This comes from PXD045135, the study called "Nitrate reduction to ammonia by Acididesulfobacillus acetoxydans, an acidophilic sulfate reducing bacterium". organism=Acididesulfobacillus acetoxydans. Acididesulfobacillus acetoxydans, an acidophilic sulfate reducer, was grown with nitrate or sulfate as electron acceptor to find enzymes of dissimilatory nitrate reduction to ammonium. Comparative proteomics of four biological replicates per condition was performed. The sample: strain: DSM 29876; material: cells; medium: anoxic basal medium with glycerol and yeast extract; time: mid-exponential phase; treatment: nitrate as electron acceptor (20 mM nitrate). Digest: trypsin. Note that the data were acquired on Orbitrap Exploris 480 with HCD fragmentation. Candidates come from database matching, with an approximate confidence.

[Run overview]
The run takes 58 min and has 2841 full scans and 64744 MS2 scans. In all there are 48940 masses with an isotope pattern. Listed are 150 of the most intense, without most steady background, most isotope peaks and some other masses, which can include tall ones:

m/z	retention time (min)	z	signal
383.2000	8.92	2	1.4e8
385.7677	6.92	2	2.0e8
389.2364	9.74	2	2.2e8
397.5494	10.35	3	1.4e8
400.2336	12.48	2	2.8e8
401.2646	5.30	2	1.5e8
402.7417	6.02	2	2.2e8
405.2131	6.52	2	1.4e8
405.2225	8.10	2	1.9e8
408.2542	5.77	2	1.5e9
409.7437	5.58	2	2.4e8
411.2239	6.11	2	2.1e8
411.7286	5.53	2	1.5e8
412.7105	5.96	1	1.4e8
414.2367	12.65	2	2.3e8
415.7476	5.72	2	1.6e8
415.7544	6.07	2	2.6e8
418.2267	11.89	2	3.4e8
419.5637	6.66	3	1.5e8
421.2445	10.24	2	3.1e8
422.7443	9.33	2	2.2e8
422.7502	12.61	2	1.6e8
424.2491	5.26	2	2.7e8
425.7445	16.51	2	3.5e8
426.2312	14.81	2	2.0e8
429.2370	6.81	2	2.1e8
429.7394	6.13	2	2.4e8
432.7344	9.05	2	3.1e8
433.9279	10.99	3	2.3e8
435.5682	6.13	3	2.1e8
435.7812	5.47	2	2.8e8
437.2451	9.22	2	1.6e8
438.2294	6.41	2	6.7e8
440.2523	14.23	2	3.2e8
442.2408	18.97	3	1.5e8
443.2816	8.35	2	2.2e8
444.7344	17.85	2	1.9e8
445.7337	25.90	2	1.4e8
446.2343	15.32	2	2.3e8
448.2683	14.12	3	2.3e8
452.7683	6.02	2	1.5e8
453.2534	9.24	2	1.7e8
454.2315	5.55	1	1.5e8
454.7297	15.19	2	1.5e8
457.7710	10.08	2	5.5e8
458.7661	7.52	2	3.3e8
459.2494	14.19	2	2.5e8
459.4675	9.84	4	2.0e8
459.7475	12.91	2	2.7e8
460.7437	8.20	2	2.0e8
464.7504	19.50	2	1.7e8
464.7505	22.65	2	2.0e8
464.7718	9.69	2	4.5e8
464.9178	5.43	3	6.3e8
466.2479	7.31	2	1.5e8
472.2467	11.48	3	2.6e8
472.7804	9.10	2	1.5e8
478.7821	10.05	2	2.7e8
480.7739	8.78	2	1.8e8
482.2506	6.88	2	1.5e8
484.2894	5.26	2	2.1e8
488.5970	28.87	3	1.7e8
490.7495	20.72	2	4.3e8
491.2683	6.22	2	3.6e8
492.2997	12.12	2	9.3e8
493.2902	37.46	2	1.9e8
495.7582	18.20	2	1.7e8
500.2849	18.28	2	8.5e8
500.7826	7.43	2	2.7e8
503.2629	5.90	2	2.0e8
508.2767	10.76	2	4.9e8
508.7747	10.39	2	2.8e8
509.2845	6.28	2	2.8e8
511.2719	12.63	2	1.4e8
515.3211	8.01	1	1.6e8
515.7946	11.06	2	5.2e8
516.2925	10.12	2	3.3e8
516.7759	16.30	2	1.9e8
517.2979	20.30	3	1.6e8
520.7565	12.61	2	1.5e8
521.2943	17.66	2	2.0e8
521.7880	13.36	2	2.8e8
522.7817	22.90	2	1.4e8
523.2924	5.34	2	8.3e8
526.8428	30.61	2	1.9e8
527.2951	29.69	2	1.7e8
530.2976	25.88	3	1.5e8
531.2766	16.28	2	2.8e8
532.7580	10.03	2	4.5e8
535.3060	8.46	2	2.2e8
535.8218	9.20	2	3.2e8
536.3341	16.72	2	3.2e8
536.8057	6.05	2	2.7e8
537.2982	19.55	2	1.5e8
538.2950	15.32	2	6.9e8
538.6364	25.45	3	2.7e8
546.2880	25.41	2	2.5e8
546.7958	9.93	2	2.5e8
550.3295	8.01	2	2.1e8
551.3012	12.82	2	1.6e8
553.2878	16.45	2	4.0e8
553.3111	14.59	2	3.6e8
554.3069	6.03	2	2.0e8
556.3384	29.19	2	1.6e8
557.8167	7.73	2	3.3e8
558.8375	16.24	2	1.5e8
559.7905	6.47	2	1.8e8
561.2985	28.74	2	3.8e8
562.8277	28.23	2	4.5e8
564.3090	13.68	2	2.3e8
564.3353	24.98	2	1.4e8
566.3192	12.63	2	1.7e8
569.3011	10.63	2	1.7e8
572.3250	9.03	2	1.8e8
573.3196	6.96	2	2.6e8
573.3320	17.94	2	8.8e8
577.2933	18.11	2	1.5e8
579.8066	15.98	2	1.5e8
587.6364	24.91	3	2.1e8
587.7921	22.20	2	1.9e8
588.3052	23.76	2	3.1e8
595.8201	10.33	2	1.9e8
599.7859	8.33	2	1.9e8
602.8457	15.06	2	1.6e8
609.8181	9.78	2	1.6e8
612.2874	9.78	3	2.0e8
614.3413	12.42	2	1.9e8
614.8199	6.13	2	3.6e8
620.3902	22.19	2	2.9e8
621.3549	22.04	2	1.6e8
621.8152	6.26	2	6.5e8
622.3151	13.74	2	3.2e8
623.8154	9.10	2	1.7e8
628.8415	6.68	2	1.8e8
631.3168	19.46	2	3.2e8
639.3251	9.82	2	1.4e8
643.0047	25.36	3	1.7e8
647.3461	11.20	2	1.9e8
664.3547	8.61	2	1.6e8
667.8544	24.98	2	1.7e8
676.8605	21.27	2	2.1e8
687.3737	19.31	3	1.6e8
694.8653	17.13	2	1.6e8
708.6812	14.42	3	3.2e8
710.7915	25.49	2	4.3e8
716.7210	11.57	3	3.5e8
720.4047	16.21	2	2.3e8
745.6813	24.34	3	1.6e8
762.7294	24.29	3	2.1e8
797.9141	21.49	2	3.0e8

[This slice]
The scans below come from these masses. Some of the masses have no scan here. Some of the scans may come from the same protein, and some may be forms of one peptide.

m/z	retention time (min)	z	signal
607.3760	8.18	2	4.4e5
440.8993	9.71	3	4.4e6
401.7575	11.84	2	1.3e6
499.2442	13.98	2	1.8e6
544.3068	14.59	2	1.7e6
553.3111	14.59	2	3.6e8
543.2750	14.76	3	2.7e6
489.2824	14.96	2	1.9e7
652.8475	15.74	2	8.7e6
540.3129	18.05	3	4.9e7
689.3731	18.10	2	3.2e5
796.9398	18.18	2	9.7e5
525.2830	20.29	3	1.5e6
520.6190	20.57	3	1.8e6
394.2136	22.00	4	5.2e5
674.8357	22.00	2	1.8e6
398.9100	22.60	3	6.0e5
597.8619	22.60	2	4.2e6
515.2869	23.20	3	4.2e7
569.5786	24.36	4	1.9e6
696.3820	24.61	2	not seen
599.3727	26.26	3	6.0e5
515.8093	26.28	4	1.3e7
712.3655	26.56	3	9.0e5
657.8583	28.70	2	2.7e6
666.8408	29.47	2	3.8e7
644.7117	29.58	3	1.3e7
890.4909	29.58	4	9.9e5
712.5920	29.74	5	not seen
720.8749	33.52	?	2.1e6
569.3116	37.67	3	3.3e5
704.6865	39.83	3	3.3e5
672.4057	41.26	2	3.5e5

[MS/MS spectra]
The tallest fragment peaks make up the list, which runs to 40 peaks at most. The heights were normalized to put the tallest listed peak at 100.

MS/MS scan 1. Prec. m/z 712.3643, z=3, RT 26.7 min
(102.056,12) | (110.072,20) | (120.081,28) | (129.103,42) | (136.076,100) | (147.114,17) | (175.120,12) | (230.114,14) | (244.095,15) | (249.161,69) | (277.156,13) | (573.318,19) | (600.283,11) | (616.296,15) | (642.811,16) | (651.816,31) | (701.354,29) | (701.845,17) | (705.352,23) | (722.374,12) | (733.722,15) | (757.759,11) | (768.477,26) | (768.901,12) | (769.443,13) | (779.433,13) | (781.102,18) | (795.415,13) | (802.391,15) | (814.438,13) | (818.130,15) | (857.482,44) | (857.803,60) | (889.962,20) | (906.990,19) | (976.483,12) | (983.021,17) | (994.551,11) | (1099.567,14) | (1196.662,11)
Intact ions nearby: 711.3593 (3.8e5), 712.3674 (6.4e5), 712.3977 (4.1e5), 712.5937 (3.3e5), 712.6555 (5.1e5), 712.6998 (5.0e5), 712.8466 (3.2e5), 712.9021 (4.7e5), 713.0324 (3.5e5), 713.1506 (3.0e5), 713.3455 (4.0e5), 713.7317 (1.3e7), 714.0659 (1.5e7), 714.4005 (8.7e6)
Likeliest peptide: ENLGNAAQM(ox)HGIDPQALLAR (0.90)
Fragment matches:
y(7) 768.477
y(17)²⁺ 889.962
imm(H) 110.072
b(2) 244.095
y(15)-H2O²⁺ 795.415
y(14)²⁺ 768.901
y(1) 175.120
a(1) 102.056

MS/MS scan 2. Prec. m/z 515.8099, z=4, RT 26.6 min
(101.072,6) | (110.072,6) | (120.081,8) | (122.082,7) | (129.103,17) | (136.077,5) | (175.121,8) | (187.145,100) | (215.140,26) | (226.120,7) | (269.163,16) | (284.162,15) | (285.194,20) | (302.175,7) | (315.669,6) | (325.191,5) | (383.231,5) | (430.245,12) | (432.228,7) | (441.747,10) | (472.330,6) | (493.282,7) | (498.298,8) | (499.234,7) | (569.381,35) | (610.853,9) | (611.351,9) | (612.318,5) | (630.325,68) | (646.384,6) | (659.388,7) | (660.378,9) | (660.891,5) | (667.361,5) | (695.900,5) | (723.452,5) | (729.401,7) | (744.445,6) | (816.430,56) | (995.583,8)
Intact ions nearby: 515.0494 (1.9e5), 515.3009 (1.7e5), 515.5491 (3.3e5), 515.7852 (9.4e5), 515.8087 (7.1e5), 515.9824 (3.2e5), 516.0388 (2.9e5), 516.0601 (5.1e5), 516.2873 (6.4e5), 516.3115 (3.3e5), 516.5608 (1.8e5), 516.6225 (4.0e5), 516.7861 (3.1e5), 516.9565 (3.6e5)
Likeliest peptide: KTYAIAPHIPAGVATPAILR (0.90)
Fragment matches:
y(5) 569.381
y(5)²⁺ 285.194
b(8)²⁺ 441.747
b(13)²⁺ 660.378
b(12)²⁺+i 611.351
b(12)²⁺ 610.853
y(1) 175.121
b(9) 995.583
b(9)²⁺ 498.298
internal PAG 226.120
y(4) 472.330
imm(H) 110.072
imm(Y) 136.077
y(7)-H2O 723.452
b(14)²⁺ 695.900
internal TPAI 383.231
internal PAGV 325.191

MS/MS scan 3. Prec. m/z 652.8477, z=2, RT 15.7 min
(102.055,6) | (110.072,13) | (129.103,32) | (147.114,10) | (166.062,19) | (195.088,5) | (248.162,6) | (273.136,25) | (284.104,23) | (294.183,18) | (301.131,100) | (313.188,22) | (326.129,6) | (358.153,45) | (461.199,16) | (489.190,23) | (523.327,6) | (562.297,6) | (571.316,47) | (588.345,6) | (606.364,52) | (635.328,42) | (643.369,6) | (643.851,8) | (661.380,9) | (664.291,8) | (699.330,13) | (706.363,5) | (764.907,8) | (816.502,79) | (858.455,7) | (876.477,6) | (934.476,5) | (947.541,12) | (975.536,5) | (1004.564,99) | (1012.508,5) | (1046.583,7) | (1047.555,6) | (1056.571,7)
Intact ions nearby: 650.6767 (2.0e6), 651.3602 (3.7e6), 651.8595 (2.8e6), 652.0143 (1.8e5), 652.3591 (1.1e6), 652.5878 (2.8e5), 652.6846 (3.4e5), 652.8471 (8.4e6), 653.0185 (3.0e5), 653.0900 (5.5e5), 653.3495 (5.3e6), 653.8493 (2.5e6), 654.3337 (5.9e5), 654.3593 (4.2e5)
Likeliest peptide: YHGMPLPSKFK (0.99)
Fragment matches:
b(2) 301.131
y(9) 1004.564
y(7) 816.502
y(5) 606.364
y(10)²⁺ 571.316
b(3) 358.153
y(1)-H2O 129.103
a(2) 273.136
b(4) 489.190
internal PSK 313.188
y(2) 294.183
a(4) 461.199
b(6) 699.330
imm(H) 110.072
y(8) 947.541
y(1) 147.114
internal PLPSK 523.327
internal HGM 326.129
internal HG 195.088

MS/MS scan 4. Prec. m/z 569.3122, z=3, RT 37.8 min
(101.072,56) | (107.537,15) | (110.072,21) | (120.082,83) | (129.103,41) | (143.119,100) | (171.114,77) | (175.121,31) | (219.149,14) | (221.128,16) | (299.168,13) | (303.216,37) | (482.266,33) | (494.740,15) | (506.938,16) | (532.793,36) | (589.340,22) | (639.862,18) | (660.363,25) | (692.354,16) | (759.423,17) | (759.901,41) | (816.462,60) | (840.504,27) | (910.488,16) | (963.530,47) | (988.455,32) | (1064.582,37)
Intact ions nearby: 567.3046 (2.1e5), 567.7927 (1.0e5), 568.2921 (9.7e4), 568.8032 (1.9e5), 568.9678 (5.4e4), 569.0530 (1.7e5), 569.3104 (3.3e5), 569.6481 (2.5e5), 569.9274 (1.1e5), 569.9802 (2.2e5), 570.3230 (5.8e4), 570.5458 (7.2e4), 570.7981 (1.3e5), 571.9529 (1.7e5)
Likeliest peptide: GLQETLTFGVELDKR (0.99)
Fragment matches:
a(2) 143.119
imm(F) 120.082
b(2) 171.114
y(7) 816.462
imm(Q) 101.072
y(8) 963.530
y(13)-NH3²⁺ 759.901
y(2) 303.216
y(9) 1064.582
y(9)²⁺ 532.793
y(8)²⁺ 482.266
y(1) 175.121
y(5) 660.363
y(10)²⁺ 589.340
y(11)²⁺ 639.862
b(3) 299.168

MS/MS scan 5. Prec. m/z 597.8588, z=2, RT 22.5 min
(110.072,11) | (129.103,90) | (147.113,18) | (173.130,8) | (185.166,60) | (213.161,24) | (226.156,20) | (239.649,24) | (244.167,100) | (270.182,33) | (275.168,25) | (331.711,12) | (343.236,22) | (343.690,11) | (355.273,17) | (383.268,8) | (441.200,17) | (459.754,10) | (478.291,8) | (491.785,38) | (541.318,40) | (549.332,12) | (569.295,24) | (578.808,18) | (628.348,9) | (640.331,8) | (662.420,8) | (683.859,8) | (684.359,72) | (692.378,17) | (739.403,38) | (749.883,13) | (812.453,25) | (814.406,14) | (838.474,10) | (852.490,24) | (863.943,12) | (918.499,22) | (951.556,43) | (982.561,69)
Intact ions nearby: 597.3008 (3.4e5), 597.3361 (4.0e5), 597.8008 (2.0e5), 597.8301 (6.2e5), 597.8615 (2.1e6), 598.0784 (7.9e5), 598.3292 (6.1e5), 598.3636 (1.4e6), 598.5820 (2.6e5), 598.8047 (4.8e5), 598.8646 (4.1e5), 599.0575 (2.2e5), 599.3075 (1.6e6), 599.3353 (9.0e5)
Likeliest peptide: IVGLKPEDVPK (0.99)
Fragment matches:
y(2) 244.167
y(1)-H2O 129.103
y(6) 684.359
y(9) 982.561
a(2) 185.166
b(9) 951.556
y(10)²⁺ 541.318
y(9)²⁺ 491.785
b(3) 270.182
y(7) 812.453
b(2) 213.161
b(8) 852.490
y(5)-H2O 569.295
y(3) 343.236
y(2)-H2O 226.156
y(1) 147.113
internal PEDV 441.200
a(4) 355.273
b(4) 383.268

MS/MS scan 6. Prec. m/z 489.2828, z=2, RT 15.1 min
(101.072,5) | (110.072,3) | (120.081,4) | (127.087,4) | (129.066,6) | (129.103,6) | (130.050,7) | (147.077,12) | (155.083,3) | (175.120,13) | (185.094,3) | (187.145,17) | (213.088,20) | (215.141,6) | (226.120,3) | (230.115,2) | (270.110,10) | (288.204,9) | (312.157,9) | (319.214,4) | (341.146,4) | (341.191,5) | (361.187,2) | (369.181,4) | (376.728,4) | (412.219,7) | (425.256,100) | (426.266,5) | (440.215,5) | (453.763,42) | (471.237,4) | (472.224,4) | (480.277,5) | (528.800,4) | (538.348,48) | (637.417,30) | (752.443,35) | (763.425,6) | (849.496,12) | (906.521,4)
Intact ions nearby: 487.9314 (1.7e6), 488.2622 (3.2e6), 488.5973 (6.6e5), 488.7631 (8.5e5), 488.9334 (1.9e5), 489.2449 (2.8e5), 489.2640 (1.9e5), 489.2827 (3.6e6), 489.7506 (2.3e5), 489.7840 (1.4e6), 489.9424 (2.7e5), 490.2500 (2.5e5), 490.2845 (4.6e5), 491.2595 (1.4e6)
Likeliest peptide: TLETLSSVK (0.60); else none of these (0.40)
Fragment matches:
a(2) 187.145
y(1)-H2O 129.103
y(7) 763.425
b(2) 215.141
parent-H2O²⁺ 480.277

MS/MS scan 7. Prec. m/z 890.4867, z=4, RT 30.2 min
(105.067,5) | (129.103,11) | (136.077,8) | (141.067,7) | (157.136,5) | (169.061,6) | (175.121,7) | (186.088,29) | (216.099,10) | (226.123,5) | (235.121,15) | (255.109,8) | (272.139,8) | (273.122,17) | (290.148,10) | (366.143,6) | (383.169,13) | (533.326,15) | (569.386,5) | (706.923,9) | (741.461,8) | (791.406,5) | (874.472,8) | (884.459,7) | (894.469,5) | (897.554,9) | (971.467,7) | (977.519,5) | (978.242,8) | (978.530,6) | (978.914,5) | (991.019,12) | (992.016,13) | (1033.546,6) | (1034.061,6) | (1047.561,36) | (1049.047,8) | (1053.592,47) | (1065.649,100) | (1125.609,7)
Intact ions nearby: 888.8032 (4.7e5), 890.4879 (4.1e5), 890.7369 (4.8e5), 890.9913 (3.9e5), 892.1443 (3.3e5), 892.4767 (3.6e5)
Likeliest peptide: ANSQPEASVLQMDKKTYAIAPHIPAGVATPAILR (0.90)
Fragment matches:
y(11) 1065.649
y(30)³⁺ 1053.592
b(2) 186.088
b(3) 273.122
y(11)²⁺ 533.326
internal PH 235.121
b(4)-H2O 383.169
internal SQ 216.099
y(9) 897.554
y(14)²⁺ 706.923
imm(Y) 136.077
y(7) 741.461
y(28)³⁺ 978.242
b(3)-H2O 255.109
y(1) 175.121
b(2)-NH3 169.061
y(5) 569.386

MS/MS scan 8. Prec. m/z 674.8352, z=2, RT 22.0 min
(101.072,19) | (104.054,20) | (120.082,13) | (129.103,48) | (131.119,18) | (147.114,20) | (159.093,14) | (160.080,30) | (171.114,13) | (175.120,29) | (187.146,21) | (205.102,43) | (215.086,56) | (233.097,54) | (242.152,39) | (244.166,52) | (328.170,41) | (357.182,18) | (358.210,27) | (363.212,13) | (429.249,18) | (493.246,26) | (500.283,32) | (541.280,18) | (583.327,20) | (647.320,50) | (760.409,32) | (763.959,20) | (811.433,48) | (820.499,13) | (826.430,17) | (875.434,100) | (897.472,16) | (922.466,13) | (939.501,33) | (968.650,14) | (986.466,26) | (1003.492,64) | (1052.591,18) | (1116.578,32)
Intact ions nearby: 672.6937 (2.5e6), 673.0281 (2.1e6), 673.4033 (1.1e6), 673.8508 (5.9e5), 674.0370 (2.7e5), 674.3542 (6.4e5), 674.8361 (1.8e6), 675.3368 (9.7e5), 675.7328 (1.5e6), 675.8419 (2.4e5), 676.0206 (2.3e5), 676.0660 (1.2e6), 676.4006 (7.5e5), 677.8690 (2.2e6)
Likeliest peptide: MTLQDIM(ox)AANPK (0.99)
Fragment matches:
y(8) 875.434
y(9) 1003.492
b(2)-H2O 215.086
b(2) 233.097
y(2) 244.166
y(6) 647.320
y(8)-CH4SO 811.433
y(1)-H2O 129.103
a(2) 205.102
b(3)-H2O 328.170
internal LQ 242.152
y(9)-CH4SO 939.501
y(7) 760.409
y(5) 500.283
y(10) 1116.578
y(3) 358.210
y(9)-NH3 986.466
y(9)-H2O²⁺ 493.246
y(6)-CH4SO 583.327
y(1) 147.114
imm(M) 104.054
imm(Q) 101.072
y(4) 429.249

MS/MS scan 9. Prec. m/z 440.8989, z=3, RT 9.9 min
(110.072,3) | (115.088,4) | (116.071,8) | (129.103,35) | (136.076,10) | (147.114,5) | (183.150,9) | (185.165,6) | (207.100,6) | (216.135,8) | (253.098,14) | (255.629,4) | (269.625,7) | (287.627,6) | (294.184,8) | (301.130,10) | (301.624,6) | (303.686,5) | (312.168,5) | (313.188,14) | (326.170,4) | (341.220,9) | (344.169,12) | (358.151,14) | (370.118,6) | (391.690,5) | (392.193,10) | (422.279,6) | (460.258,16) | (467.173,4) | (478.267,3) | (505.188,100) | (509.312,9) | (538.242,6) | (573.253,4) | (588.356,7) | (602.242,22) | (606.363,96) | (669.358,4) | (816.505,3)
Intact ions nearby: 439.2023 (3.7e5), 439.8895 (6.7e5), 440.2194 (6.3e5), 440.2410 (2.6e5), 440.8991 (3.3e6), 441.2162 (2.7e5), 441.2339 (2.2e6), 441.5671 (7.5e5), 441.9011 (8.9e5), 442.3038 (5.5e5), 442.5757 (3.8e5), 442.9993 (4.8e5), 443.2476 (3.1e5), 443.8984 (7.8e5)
Against scan 3, this peptide measures about 15.99 Da heavier. Shared peaks include scan 3's b(2), b(3), y(1), y(2), y(5) and y(7). Moved by the same mass: that scan's b(4) to 505.188.
Likeliest peptide: YHGM(ox)PLPSKFK (0.99)
Fragment matches:
b(4) 505.188
y(5) 606.363
y(1)-H2O 129.103
b(5) 602.242
internal PSKF 460.258
b(4)²⁺ 253.098
b(3) 358.151
internal PSK 313.188
b(2) 301.130
imm(Y) 136.076
y(4) 509.312
internal SK 216.135
y(2) 294.184
y(5)-H2O 588.356
b(5)²⁺ 301.624
b(5)-CH4SO 538.242
y(3) 422.279
y(5)²⁺ 303.686
y(1) 147.114
y(7) 816.505
imm(H) 110.072

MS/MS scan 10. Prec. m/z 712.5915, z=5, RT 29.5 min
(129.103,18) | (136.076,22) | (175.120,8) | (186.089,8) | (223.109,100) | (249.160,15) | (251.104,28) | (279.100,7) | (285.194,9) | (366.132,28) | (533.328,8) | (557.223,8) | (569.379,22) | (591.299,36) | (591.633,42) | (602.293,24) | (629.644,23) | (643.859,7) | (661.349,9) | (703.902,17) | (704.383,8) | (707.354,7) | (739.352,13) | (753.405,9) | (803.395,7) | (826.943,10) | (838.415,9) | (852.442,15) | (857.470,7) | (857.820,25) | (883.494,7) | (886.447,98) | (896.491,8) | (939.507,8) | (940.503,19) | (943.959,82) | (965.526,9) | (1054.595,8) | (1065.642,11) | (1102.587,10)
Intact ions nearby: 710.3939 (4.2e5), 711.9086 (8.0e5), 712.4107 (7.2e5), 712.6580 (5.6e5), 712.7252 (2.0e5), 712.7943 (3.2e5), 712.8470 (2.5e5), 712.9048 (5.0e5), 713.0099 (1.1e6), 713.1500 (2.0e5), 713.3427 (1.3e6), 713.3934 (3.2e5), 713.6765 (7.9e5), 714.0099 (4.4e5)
Same neutral mass as scan 7, in a different charge state. The peaks in common include scan 7's b(2), y(1), y(5), y(11) and y(11)²⁺.
Likeliest peptide: ANSQPEASVLQMDKKTYAIAPHIPAGVATPAILR (0.60); else none of these (0.40)
Fragment matches:
imm(Y) 136.076
y(5) 569.379
y(11) 1065.642
y(5)²⁺ 285.194
b(2) 186.089
y(1) 175.120
y(11)²⁺ 533.328

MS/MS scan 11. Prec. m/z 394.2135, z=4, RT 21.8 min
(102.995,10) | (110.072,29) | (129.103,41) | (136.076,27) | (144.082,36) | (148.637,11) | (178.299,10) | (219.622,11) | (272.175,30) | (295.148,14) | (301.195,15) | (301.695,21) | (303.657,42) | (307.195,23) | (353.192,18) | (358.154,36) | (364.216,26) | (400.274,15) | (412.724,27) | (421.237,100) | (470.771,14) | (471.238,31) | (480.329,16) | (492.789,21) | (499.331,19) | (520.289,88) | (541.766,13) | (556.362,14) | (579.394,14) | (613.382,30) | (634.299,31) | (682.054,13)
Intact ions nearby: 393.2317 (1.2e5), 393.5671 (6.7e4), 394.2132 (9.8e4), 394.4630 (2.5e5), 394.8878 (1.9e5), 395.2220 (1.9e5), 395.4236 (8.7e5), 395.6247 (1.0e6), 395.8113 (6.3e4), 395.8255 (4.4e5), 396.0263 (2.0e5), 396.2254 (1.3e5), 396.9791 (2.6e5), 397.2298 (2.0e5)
Likeliest peptide: GYHLYVGGNGGVKPR (0.99)
Fragment matches:
y(9)²⁺ 421.237
b(3) 358.154
b(4) 471.238
b(5) 634.299
y(2) 272.175
y(6) 613.382
imm(H) 110.072
y(9)-NH3²⁺ 412.724
imm(Y) 136.076
y(7)²⁺ 364.216
y(6)²⁺ 307.195
y(4) 499.331
y(3) 400.274
y(10)²⁺ 470.771
y(5) 556.362

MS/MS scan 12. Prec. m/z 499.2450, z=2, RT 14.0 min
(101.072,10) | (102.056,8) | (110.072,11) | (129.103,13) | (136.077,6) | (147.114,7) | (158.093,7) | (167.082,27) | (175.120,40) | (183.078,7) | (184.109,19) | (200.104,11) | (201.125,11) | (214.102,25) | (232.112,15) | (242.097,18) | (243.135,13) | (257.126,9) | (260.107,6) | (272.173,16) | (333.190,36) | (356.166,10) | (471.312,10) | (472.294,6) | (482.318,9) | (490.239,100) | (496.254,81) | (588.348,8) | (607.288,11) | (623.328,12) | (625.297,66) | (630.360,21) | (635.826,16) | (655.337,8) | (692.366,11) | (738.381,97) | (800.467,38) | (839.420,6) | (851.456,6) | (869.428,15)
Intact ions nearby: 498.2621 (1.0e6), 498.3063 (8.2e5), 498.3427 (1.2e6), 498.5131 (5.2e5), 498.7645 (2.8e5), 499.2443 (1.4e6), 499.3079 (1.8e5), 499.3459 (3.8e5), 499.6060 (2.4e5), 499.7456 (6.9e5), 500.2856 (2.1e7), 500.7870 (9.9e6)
Likeliest peptide: QMLEYGTR (0.99)
Fragment matches:
parent-H2O²⁺ 490.239
y(6) 738.381
y(4) 496.254
y(5) 625.297
y(1) 175.120
y(3) 333.190
b(2)-H2O 242.097
a(2) 232.112
y(7) 869.428
internal LE 243.135
y(5)-H2O 607.288
a(1) 101.072
b(3)-NH3 356.166
imm(E) 102.056
y(1)-NH3 158.093
b(2) 260.107
imm(Y) 136.077

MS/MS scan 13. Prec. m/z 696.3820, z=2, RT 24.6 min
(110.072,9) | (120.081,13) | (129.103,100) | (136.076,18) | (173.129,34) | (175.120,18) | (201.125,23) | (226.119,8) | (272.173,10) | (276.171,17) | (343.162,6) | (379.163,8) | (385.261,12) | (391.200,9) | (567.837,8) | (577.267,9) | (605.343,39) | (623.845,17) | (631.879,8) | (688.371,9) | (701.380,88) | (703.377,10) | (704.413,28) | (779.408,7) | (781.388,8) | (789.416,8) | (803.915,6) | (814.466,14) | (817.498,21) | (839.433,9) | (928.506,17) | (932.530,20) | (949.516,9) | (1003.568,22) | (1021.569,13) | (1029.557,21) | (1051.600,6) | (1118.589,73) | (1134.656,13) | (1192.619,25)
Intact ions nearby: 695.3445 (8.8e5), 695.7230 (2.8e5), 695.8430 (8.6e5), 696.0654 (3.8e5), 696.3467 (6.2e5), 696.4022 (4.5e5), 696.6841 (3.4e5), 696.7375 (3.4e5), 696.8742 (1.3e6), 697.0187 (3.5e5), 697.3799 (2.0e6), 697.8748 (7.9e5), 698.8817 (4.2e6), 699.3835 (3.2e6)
Likeliest peptide: no reliable match

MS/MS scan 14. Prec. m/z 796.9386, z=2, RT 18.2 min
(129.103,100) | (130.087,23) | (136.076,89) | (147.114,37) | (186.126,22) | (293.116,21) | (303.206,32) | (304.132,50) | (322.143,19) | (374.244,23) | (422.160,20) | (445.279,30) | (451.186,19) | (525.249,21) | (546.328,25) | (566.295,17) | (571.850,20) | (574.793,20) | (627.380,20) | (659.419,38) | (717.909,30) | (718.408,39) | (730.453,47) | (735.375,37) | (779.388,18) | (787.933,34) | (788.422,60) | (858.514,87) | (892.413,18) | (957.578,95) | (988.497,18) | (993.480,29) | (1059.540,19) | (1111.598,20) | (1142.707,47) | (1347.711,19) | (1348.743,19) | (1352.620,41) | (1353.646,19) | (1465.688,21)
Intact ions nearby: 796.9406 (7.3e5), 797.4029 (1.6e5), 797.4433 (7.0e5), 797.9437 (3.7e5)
Likeliest peptide: GTYEGKVQALTAAGVK (0.99)
Fragment matches:
y(1)-H2O 129.103
y(10) 957.578
imm(Y) 136.076
y(9) 858.514
parent-NH3²⁺ 788.422
b(3)-H2O 304.132
y(12) 1142.707
y(8) 730.453
y(14)²⁺+i 718.408
y(7) 659.419
b(7) 735.375
y(1) 147.114
parent-H2O²⁺ 787.933
y(3) 303.206
y(14)²⁺ 717.909
y(5) 445.279
y(6) 546.328
y(4) 374.244
y(1)-NH3 130.087
internal GK 186.126
internal YE 293.116
y(13)-H2O²⁺ 627.380
y(12)²⁺ 571.850
b(11)²⁺ 574.793
b(14) 1347.711
b(3) 322.143
b(4) 451.186
b(11)-NH3²⁺ 566.295

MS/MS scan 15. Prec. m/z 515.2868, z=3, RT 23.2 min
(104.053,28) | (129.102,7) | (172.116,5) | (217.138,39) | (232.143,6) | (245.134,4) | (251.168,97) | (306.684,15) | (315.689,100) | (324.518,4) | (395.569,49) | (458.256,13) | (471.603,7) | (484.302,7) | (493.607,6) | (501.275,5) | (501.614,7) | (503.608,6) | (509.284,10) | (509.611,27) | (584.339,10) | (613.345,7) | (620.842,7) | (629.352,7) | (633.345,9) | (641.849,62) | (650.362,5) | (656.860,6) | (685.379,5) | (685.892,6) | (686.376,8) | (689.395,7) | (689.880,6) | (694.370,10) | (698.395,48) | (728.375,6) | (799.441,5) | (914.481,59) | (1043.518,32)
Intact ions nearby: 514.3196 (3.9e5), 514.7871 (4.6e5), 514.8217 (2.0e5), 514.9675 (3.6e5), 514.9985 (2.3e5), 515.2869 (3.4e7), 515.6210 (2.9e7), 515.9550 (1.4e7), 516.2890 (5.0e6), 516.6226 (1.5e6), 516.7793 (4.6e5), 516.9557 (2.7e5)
Likeliest peptide: MLDRLGLDELRGR (0.99)
Fragment matches:
y(5)²⁺ 315.689
y(4)²⁺ 251.168
y(11)-NH3²⁺ 641.849
b(8) 914.481
y(10)³⁺ 395.569
y(12)-NH3²⁺ 698.395
a(2) 217.138
b(9) 1043.518
imm(M) 104.053
parent-NH3³⁺ 509.611
y(5)-H2O²⁺ 306.684
y(8)²⁺ 458.256
y(10)-NH3²⁺ 584.339
parent-H2O³⁺ 509.284
b(6) 686.376
y(12)³⁺ 471.603
b(5) 629.352
y(4)-NH3 484.302
y(5)-NH3 613.345
b(11)²⁺ 656.860
y(6)-NH3 728.375
y(2) 232.143
y(11)²⁺ 650.362
b(7) 799.441
b(12)²⁺ 685.379
b(2) 245.134

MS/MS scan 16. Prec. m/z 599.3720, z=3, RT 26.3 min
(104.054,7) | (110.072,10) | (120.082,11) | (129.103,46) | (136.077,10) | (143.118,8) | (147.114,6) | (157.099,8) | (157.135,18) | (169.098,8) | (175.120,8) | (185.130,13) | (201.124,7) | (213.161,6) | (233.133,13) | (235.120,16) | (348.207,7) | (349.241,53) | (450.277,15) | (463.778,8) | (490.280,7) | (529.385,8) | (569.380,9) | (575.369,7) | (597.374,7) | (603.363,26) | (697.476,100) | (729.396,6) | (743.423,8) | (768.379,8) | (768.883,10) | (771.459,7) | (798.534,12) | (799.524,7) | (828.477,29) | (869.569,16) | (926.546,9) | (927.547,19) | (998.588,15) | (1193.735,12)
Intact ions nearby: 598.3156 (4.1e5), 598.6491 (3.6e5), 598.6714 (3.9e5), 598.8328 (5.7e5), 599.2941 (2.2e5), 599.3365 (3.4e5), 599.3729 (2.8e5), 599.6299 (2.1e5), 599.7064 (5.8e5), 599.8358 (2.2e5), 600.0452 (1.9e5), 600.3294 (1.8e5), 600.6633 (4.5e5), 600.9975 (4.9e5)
Likeliest peptide: AIAPHIPAGVATPAILRK (0.99)
Fragment matches:
y(6) 697.476
y(6)²⁺ 349.241
y(1)-H2O 129.103
b(9) 828.477
b(6) 603.363
b(10) 927.547
a(2) 157.135
internal PH 235.120
y(8) 869.569
b(11) 998.588
b(2) 185.130
y(12) 1193.735
imm(H) 110.072
y(4) 529.385
internal AP 169.098
internal GV 157.099
b(8) 771.459
internal PHI 348.207
a(6) 575.369
b(5) 490.280
y(12)²⁺ 597.374
y(1) 147.114

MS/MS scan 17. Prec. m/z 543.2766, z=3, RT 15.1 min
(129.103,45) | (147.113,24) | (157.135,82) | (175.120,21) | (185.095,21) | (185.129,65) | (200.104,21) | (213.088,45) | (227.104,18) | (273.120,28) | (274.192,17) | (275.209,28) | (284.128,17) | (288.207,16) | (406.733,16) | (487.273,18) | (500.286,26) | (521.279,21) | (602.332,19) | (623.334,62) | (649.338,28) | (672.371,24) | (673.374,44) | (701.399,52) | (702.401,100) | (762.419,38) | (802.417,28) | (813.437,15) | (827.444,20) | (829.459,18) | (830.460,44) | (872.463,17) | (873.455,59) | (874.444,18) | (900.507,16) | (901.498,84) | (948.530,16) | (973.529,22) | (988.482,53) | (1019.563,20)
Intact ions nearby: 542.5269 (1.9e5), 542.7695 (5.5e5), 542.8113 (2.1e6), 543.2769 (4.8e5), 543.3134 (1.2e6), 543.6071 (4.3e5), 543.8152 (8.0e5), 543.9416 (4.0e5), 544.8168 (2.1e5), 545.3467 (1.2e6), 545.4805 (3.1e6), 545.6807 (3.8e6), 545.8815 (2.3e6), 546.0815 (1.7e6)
Likeliest peptide: ANS(-h2o)QPEASVLQMDKK (0.70); else ANSQPE(-h2o)ASVLQMDKK (0.05); else none of these (0.25)
Fragment matches for the first candidate:
y(11)²⁺ 623.334
y(1)-H2O 129.103
y(6) 762.419
y(5) 649.338
y(2) 275.209
y(1) 147.113
y(4) 521.279
y(9) 1019.563
y(8) 948.530

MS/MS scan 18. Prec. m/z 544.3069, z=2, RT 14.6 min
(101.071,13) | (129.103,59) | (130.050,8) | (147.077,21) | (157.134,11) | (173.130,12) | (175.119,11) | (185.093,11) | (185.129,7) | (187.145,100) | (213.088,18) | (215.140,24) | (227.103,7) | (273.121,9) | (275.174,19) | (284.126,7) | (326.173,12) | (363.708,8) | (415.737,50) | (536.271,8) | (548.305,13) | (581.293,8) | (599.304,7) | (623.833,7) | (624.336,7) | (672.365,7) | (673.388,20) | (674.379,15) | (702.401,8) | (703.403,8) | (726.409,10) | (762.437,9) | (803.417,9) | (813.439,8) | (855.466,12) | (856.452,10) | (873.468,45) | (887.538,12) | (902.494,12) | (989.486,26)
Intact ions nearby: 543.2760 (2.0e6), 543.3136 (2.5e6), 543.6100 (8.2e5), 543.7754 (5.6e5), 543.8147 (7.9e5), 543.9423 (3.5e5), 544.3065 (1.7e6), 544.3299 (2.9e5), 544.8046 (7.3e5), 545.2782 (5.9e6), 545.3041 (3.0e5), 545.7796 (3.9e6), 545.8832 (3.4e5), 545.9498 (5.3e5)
Likeliest peptide: TLE(-h2o)TLSSVKQ (0.90)
Fragment matches:
a(2) 187.145
y(8) 873.468
b(2) 215.140
y(1) 147.077
y(2) 275.174
internal E(-h2o)T 213.088
y(5) 548.305
imm(Q) 101.071
b(3) 326.173
y(8)-H2O 855.466
internal E(-h2o)T-CO 185.093
y(8)-NH3 856.452
y(7) 762.437
y(1)-NH3 130.050
b(8) 813.439

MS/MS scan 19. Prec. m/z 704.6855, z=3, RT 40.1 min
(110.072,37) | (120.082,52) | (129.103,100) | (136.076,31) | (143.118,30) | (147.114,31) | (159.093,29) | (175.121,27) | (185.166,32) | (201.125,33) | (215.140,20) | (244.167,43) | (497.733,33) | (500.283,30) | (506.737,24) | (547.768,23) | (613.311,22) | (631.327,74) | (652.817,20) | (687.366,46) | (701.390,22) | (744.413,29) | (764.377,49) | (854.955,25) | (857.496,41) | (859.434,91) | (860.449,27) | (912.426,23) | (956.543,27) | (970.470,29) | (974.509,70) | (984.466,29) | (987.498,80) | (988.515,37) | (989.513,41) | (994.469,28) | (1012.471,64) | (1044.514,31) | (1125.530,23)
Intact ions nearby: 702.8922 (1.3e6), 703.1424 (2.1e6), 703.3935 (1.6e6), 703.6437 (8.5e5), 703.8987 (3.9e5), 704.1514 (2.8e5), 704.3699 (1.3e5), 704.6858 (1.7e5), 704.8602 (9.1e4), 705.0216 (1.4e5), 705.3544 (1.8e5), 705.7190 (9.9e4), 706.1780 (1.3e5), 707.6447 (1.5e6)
Compared with scan 8, this peptide measures about 763.38 Da heavier. The peaks in common include scan 8's y(1), y(2) and y(5).
Likeliest peptide: MRFTLDM(ox)TLQDIMAANPK (0.98)
Fragment matches:
y(1)-H2O 129.103
y(8) 859.434
y(9) 987.498
y(6) 631.327
b(8) 1012.471
imm(F) 120.082
b(6) 764.377
y(2) 244.167
b(8)-H2O²⁺ 497.733
y(1) 147.114
y(5) 500.283
y(9)-NH3 970.470
y(7) 744.413
a(8) 984.466
b(8)-H2O 994.469
b(8)²⁺ 506.737
b(9) 1125.530
internal TL 215.140

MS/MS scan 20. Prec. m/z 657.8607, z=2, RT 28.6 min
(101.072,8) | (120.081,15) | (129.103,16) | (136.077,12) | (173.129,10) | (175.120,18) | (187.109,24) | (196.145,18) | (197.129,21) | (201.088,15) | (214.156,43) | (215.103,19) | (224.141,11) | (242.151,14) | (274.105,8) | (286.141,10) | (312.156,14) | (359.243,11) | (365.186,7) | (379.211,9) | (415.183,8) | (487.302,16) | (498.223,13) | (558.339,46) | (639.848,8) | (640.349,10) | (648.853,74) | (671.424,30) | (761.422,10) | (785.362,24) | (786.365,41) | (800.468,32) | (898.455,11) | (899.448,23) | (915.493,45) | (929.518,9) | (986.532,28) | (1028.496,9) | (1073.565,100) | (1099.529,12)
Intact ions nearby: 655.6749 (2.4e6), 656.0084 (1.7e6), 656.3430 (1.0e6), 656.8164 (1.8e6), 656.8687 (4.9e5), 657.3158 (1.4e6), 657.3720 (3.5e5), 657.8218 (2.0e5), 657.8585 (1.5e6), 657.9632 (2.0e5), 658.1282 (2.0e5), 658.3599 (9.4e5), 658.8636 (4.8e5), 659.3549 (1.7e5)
Likeliest peptide: QLSADELAQALR (0.99)
Fragment matches:
y(10) 1073.565
parent-H2O²⁺ 648.853
y(5) 558.339
y(8) 915.493
a(2) 214.156
y(7) 800.468
y(6) 671.424
y(9) 986.532
y(1) 175.120
y(4) 487.302
b(2) 242.151
b(3)-NH3 312.156
b(5)-NH3 498.223
b(2)-H2O 224.141
y(3) 359.243
a(1) 101.072
internal SAD 274.105
Another precursor seems to contribute: DVAELGYADFGR (2+, m/z 656.81): b(2) 215.103, b(3) 286.141, y(3) 379.211, b(4) 415.183, y(7) 785.362

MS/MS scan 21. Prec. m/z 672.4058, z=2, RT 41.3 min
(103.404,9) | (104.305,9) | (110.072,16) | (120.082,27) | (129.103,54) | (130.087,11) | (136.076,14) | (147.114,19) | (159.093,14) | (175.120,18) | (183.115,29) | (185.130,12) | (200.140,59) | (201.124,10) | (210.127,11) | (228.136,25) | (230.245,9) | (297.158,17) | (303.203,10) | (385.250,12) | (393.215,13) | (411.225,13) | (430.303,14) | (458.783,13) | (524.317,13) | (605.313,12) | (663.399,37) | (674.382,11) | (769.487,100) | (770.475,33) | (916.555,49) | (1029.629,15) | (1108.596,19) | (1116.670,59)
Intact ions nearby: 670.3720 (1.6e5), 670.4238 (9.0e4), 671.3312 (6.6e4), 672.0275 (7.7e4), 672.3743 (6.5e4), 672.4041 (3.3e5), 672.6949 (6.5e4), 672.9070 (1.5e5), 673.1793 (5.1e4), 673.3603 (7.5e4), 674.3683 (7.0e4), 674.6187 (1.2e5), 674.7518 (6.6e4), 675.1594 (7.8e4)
Likeliest peptide: QVSIFPLEALVK (0.99)
Fragment matches:
y(7) 769.487
a(2) 200.140
y(10) 1116.670
y(1)-H2O 129.103
y(8) 916.555
parent-H2O²⁺ 663.399
internal SI-H2O 183.115
imm(F) 120.082
b(2) 228.136
y(1) 147.114
b(3)-H2O 297.158
y(9) 1029.629
y(4) 430.303
y(8)²⁺ 458.783
b(4)-NH3 411.225
internal AL 185.130
y(7)²⁺ 385.250
b(2)-H2O 210.127
y(1)-NH3 130.087
internal SI 201.124

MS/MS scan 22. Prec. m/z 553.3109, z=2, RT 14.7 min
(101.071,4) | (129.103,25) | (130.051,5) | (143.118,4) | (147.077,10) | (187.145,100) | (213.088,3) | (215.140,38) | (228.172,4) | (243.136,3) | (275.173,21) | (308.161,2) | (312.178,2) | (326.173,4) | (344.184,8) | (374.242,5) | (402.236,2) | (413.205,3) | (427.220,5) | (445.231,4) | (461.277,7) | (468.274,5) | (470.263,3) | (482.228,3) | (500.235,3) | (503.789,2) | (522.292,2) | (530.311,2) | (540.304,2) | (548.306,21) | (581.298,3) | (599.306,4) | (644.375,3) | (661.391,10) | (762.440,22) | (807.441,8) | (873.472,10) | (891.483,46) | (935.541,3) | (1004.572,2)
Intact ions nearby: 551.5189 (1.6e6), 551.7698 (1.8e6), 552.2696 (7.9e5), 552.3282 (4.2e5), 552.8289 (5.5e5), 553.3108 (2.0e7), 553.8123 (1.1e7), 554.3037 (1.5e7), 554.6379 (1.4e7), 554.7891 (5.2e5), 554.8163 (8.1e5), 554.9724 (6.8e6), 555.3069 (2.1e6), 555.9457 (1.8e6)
Against scan 18, this peptide measures about 18.01 Da heavier. Shared peaks include that scan's b(2), y(1), y(2), y(5) and y(7). Moved by the same mass: that scan's b(3) to 344.184, y(8) to 891.483.
Likeliest peptide: TLETLSSVKQ (0.99)
Fragment matches:
a(2) 187.145
y(8) 891.483
b(2) 215.140
y(7) 762.440
y(5) 548.306
y(2) 275.173
y(6) 661.391
y(8)-H2O 873.472
y(1) 147.077
b(3) 344.184
y(4) 461.277
y(1)-NH3 130.051
b(4)-H2O 427.220
y(3) 374.242
b(3)-H2O 326.173
b(4) 445.231
imm(Q) 101.071
internal VK 228.172
internal LE 243.136
b(5)-H2O 540.304
y(9) 1004.572
internal SSVK 402.236

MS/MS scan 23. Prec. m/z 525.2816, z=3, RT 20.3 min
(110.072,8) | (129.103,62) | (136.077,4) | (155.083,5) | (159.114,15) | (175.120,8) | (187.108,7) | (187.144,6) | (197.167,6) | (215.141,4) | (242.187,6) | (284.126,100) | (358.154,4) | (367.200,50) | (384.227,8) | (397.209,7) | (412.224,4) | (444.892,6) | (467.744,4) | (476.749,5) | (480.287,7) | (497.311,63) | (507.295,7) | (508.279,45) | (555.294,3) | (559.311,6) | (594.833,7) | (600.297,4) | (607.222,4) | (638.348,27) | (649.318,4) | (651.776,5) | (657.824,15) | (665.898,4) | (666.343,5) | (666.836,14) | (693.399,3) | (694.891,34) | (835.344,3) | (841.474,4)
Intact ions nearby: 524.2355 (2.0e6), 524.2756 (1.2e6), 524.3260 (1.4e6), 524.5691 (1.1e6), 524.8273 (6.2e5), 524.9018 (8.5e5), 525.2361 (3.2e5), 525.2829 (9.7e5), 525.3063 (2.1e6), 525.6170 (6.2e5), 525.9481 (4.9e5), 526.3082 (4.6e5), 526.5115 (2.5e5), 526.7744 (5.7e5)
Likeliest peptide: GYHLYVGGNGGVKPR (0.60); else none of these (0.40)
Fragment matches:
imm(H) 110.072
y(1) 175.120
imm(Y) 136.077
y(9) 841.474
b(3) 358.154

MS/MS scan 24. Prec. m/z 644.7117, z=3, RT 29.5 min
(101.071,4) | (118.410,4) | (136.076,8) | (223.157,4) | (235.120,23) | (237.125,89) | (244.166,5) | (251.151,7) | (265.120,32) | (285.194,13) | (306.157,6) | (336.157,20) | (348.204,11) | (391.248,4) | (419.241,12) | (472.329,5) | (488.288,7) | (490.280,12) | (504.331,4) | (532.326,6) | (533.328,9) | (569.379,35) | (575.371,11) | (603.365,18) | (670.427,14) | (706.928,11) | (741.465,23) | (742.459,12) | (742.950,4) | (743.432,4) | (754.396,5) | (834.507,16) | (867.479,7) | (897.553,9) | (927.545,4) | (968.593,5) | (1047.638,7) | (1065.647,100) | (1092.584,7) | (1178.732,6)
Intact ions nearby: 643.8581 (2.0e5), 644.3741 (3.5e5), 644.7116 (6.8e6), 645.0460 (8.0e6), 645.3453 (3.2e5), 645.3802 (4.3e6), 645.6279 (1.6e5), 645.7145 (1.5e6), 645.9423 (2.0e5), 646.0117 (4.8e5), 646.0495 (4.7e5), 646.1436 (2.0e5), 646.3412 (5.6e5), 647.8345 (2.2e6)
Against scan 2, the neutral mass is about 128.10 Da lighter. The peaks in common include scan 2's y(4), y(5) and y(5)²⁺. Moved by the same mass: that scan's b(9) to 867.479 (b(8) here).
Likeliest peptide: TYAIAPHIPAGVATPAILR (0.99)
Fragment matches:
y(11) 1065.647
a(2) 237.125
y(5) 569.379
b(2) 265.120
y(7) 741.465
internal PH 235.120
b(3) 336.157
y(17)²⁺ 834.507
y(6) 670.427
y(5)²⁺ 285.194
internal IAPH 419.241
y(14)²⁺ 706.928
internal PHI 348.204
y(11)²⁺ 533.328
y(9) 897.553
imm(Y) 136.076
b(8) 867.479
b(11) 1092.584
y(11)-H2O 1047.638
internal HI 251.151
internal APH 306.157
y(12) 1178.732
y(10) 968.593
y(4) 472.329
b(7) 754.396
internal HI-CO 223.157

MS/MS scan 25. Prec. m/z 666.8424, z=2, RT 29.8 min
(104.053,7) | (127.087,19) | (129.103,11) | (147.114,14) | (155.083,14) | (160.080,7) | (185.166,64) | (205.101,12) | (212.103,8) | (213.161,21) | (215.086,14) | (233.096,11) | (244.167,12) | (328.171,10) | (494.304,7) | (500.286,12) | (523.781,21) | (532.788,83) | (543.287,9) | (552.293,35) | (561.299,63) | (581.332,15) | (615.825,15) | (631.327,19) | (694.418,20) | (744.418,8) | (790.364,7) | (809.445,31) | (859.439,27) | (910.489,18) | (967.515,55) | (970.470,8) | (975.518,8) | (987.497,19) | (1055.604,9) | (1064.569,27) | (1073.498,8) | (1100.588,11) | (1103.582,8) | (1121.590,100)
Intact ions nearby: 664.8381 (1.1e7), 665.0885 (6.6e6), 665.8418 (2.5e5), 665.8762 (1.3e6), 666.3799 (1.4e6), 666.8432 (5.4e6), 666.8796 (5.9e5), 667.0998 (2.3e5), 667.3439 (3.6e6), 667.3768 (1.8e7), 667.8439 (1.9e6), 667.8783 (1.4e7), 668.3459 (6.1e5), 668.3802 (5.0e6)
Compared with scan 8, this peptide measures about 15.99 Da lighter. Recurring here: scan 8's b(2), y(1), y(2) and y(5). Shifted by that mass: scan 8's y(6) to 631.327, y(7) to 744.418, y(8) to 859.439, y(9) to 987.497, y(10) to 1100.588.
Likeliest peptide: MTLQDIMAANPK (0.99)
Fragment matches:
y(8) 859.439
y(6) 631.327
y(9) 987.497
b(2)-H2O 215.086
y(1) 147.114
y(5) 500.286
a(2) 205.101
y(2) 244.167
y(1)-H2O 129.103
b(2) 233.096
y(10) 1100.588
b(3)-H2O 328.171
y(9)-NH3 970.470
y(7) 744.418
imm(M) 104.053

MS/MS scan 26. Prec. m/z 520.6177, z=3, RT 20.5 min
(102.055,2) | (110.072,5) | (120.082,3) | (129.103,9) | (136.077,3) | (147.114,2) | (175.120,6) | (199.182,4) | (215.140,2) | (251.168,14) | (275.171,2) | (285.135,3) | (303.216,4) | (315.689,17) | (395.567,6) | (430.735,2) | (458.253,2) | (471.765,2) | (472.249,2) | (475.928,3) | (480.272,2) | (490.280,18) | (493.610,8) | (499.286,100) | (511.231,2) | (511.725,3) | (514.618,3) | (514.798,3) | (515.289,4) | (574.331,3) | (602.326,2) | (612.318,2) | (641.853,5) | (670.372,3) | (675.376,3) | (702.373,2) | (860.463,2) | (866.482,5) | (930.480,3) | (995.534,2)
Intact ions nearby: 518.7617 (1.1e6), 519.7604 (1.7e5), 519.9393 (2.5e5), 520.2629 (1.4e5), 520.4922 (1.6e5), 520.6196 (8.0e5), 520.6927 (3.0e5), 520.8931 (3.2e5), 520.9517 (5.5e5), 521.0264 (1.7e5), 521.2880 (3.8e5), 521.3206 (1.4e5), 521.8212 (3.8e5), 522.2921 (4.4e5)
Compared with scan 15, the neutral mass is about 15.99 Da heavier. Recurring here: that scan's y(4)²⁺, y(5)²⁺, y(8)²⁺ and y(10)³⁺. Moved by the same mass: that scan's b(6) to 702.373, b(8) to 930.480.
Likeliest peptide: M(ox)LDRLGLDELRGR (0.99)
Fragment matches:
parent-CH4SO³⁺ 499.286
y(5)²⁺ 315.689
y(4)²⁺ 251.168
y(1) 175.120
y(10)³⁺ 395.567
y(11)-NH3²⁺ 641.853
b(8)-CH4SO 866.482
y(9)²⁺ 514.798
b(8) 930.480
parent-H2O³⁺ 514.618
b(6) 702.373
imm(E) 102.055
y(8)²⁺ 458.253

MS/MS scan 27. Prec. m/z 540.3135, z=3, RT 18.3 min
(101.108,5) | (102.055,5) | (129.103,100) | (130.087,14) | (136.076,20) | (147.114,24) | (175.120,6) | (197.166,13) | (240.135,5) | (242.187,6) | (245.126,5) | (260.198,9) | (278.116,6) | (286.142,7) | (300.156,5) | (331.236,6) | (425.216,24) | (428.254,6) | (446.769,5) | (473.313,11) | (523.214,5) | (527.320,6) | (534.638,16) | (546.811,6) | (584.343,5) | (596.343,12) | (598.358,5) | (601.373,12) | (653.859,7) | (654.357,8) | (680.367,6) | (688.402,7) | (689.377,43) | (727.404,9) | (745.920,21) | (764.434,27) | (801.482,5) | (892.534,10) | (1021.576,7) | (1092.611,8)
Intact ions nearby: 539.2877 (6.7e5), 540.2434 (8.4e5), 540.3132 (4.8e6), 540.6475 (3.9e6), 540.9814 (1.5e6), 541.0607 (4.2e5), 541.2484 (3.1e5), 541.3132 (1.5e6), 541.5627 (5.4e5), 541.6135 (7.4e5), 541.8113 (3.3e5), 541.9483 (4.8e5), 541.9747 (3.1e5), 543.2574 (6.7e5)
Likeliest peptide: KIADVAEKYQAAALK (0.99)
Fragment matches:
y(1)-H2O 129.103
y(13)²⁺ 689.377
y(7) 764.434
y(1) 147.114
y(14)²⁺ 745.920
imm(Y) 136.076
parent-NH3³⁺ 534.638
y(1)-NH3 130.087
y(11)²⁺ 596.343
y(6) 601.373
y(5) 473.313
y(8) 892.534
b(7) 727.404
y(2) 260.198
y(10) 1092.611
y(12)²⁺+i 654.357
y(9) 1021.576
y(12)²⁺ 653.859
internal ADV 286.142
y(10)²⁺ 546.811
b(4) 428.254
b(13)²⁺ 680.367
b(2) 242.187
b(5) 527.320
y(3) 331.236
b(6) 598.358
internal IAD 300.156
y(8)²⁺ 446.769
a(1) 101.108
y(6)-NH3 584.343
imm(E) 102.055

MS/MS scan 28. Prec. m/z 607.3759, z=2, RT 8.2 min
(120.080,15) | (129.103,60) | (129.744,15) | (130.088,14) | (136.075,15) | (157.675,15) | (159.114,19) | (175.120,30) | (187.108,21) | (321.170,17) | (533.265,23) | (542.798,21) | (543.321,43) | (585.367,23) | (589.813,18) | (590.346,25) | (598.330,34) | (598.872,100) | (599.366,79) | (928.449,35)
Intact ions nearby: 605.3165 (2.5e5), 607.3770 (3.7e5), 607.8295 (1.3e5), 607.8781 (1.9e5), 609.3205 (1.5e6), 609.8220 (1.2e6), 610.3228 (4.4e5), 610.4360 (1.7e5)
Likeliest peptide: unknown

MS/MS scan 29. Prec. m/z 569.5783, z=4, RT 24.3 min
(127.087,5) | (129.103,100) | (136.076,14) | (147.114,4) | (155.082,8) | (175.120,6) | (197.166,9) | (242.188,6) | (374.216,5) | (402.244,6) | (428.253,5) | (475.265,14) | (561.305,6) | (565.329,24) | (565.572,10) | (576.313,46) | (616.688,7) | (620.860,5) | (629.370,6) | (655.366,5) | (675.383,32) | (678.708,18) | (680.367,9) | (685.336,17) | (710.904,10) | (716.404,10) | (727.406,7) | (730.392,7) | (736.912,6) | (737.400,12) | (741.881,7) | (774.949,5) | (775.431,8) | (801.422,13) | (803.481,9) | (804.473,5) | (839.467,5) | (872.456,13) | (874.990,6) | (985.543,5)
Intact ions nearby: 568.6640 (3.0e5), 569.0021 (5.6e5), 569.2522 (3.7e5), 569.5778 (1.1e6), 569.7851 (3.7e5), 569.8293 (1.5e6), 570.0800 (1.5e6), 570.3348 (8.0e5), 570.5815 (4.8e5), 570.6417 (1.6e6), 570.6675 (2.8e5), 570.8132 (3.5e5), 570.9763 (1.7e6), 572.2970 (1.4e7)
Against scan 27, this peptide measures about 656.37 Da heavier. Recurring here: scan 27's b(2), b(4), b(7) and b(13)²⁺. Moved by the same mass, divided by the ion's charge: that scan's y(1) to 803.481 (y(7) here), y(8)²⁺ to 774.949 (y(14)²⁺ here), y(10)²⁺ to 874.990 (y(16)²⁺ here).
Likeliest peptide: KIADVAEKYQAAALKVTTAQR (0.99)
Fragment matches:
y(5) 576.313
y(6) 675.383
parent-NH3⁴⁺ 565.329
y(19)³⁺ 678.708
imm(Y) 136.076
y(4) 475.265
y(20)³⁺ 716.404
y(13)²⁺ 710.904
b(13)²⁺ 680.367
y(7) 803.481
y(17)³⁺ 616.688
b(7) 727.406
y(7)²⁺ 402.244
y(1) 175.120
y(16)²⁺ 874.990
b(2) 242.188
b(14)²⁺ 736.912
y(12)²⁺ 629.370
y(12)-NH3²⁺ 620.860
y(14)²⁺ 774.949
b(4) 428.253
y(3) 374.216
y(15)²⁺ 839.467

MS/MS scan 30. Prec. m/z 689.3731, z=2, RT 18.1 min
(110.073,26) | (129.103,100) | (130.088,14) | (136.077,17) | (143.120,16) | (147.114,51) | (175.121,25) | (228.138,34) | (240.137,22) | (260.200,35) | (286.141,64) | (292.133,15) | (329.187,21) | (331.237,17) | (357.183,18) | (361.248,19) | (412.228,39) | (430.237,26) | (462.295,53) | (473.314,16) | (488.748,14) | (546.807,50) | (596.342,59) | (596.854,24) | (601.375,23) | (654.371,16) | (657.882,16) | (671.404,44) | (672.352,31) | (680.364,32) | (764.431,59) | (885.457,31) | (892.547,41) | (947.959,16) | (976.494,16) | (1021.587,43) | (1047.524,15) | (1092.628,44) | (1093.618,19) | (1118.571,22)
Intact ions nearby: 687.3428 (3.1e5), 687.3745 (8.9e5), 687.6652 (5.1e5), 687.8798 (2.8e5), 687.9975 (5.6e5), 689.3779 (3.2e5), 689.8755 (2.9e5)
Against scan 27, the neutral mass is about 241.19 Da lighter. The peaks in common include scan 27's y(5), y(6), y(7), y(8), y(9), y(10), y(10)²⁺ and y(11)²⁺. Moved by the same mass: that scan's b(5) to 286.141 (b(3) here).
Likeliest peptide: ADVAEKYQAAALK (0.99)
Fragment matches:
y(1)-H2O 129.103
b(3) 286.141
y(11)²⁺ 596.342
y(7) 764.431
y(1) 147.114
y(10)²⁺ 546.807
y(10) 1092.628
y(9) 1021.587
y(8) 892.547
y(2) 260.200
parent-H2O²⁺ 680.364
y(6) 601.375
b(11) 1118.571
a(4) 329.187
b(4) 357.183
y(3) 331.237
imm(Y) 136.077
y(5) 473.314
b(9) 976.494
b(10) 1047.524
internal YQ 292.133
y(1)-NH3 130.088
b(9)²⁺ 488.748

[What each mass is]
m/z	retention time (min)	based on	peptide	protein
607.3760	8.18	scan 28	no label	-
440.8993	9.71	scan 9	YHGM(ox)PLPSKFK	Sulfite reductase (NADPH) (A0A8S0VWS6)
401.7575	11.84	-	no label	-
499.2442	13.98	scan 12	QMLEYGTR	sucD
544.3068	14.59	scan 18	TLE(-h2o)TLSSVKQ	Sulfite reductase (NADPH) (A0A8S0VWS6)
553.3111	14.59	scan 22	TLETLSSVKQ	Sulfite reductase (NADPH) (A0A8S0VWS6)
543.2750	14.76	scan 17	ANS(-h2o)QPEASVLQMDKK (uncertain)	Sulfite reductase (NADPH) (A0A8S0VWS6), if the peptide is right
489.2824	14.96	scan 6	TLETLSSVK (uncertain)	Sulfite reductase (NADPH) (A0A8S0VWS6), if the peptide is right
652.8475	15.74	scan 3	YHGMPLPSKFK	Sulfite reductase (NADPH) (A0A8S0VWS6)
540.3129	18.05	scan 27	KIADVAEKYQAAALK	Sulfite reductase (NADPH) (A0A8S0VWS6)
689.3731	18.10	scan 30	ADVAEKYQAAALK	Sulfite reductase (NADPH) (A0A8S0VWS6)
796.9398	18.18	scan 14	GTYEGKVQALTAAGVK	sucD
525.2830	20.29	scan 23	GYHLYVGGNGGVKPR (uncertain)	Sulfite reductase (NADPH) (A0A8S0VWS6), if the peptide is right
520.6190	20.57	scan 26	M(ox)LDRLGLDELRGR	Sulfite reductase (NADPH) (A0A8S0VWS6)
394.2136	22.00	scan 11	GYHLYVGGNGGVKPR	Sulfite reductase (NADPH) (A0A8S0VWS6)
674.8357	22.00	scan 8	MTLQDIM(ox)AANPK	Sulfite reductase (NADPH) (A0A8S0VWS6)
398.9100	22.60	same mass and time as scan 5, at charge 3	IVGLKPEDVPK	Sulfite reductase (NADPH) (A0A8S0VWS6)
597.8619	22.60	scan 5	IVGLKPEDVPK	Sulfite reductase (NADPH) (A0A8S0VWS6)
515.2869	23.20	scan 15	MLDRLGLDELRGR	Sulfite reductase (NADPH) (A0A8S0VWS6)
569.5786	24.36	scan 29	KIADVAEKYQAAALKVTTAQR	Sulfite reductase (NADPH) (A0A8S0VWS6)
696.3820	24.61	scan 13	no label	-
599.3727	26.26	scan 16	AIAPHIPAGVATPAILRK	Sulfite reductase (NADPH) (A0A8S0VWS6)
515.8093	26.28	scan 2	KTYAIAPHIPAGVATPAILR	Sulfite reductase (NADPH) (A0A8S0VWS6)
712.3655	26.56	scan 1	ENLGNAAQM(ox)HGIDPQALLAR	Sulfite reductase (NADPH) (A0A8S0VWS6)
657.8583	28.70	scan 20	QLSADELAQALR	Ferritin-related protein (A0A8S0Y240)
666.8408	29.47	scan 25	MTLQDIMAANPK	Sulfite reductase (NADPH) (A0A8S0VWS6)
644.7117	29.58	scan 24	TYAIAPHIPAGVATPAILR	Sulfite reductase (NADPH) (A0A8S0VWS6)
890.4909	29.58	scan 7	ANSQPEASVLQMDKKTYAIAPHIPAGVATPAILR	Sulfite reductase (NADPH) (A0A8S0VWS6)
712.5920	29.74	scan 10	ANSQPEASVLQMDKKTYAIAPHIPAGVATPAILR (uncertain)	Sulfite reductase (NADPH) (A0A8S0VWS6), if the peptide is right
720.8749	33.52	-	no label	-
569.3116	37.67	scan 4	GLQETLTFGVELDKR	Sulfite reductase (NADPH) (A0A8S0VWS6)
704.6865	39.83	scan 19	MRFTLDM(ox)TLQDIMAANPK	Sulfite reductase (NADPH) (A0A8S0VWS6)
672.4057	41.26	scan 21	QVSIFPLEALVK	MOSC domain (A0A8S0W8C3)

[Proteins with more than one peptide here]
- Scans 1, 2, 3, 4, 5, 7, 8, 9, 11, 15, 16, 18, 19, 22, 24, 25, 26, 27, 29 and 30: 16 peptides of Sulfite reductase (NADPH) (DEACI_1836, A0A8S0VWS6). These scans cover residues 1-18, 39-58, 73-127, 130-140, 172-197, 223-237, 275-287 and 291-300 of its 300 residues. Scans 6, 10, 17 and 23 may belong here too.
- Scans 12 and 14: 2 peptides of Succinate--CoA ligase [ADP-forming] subunit alpha (sucD, A0A8S0VX09). These scans cover residues 27-34 and 256-271 of its 309 residues.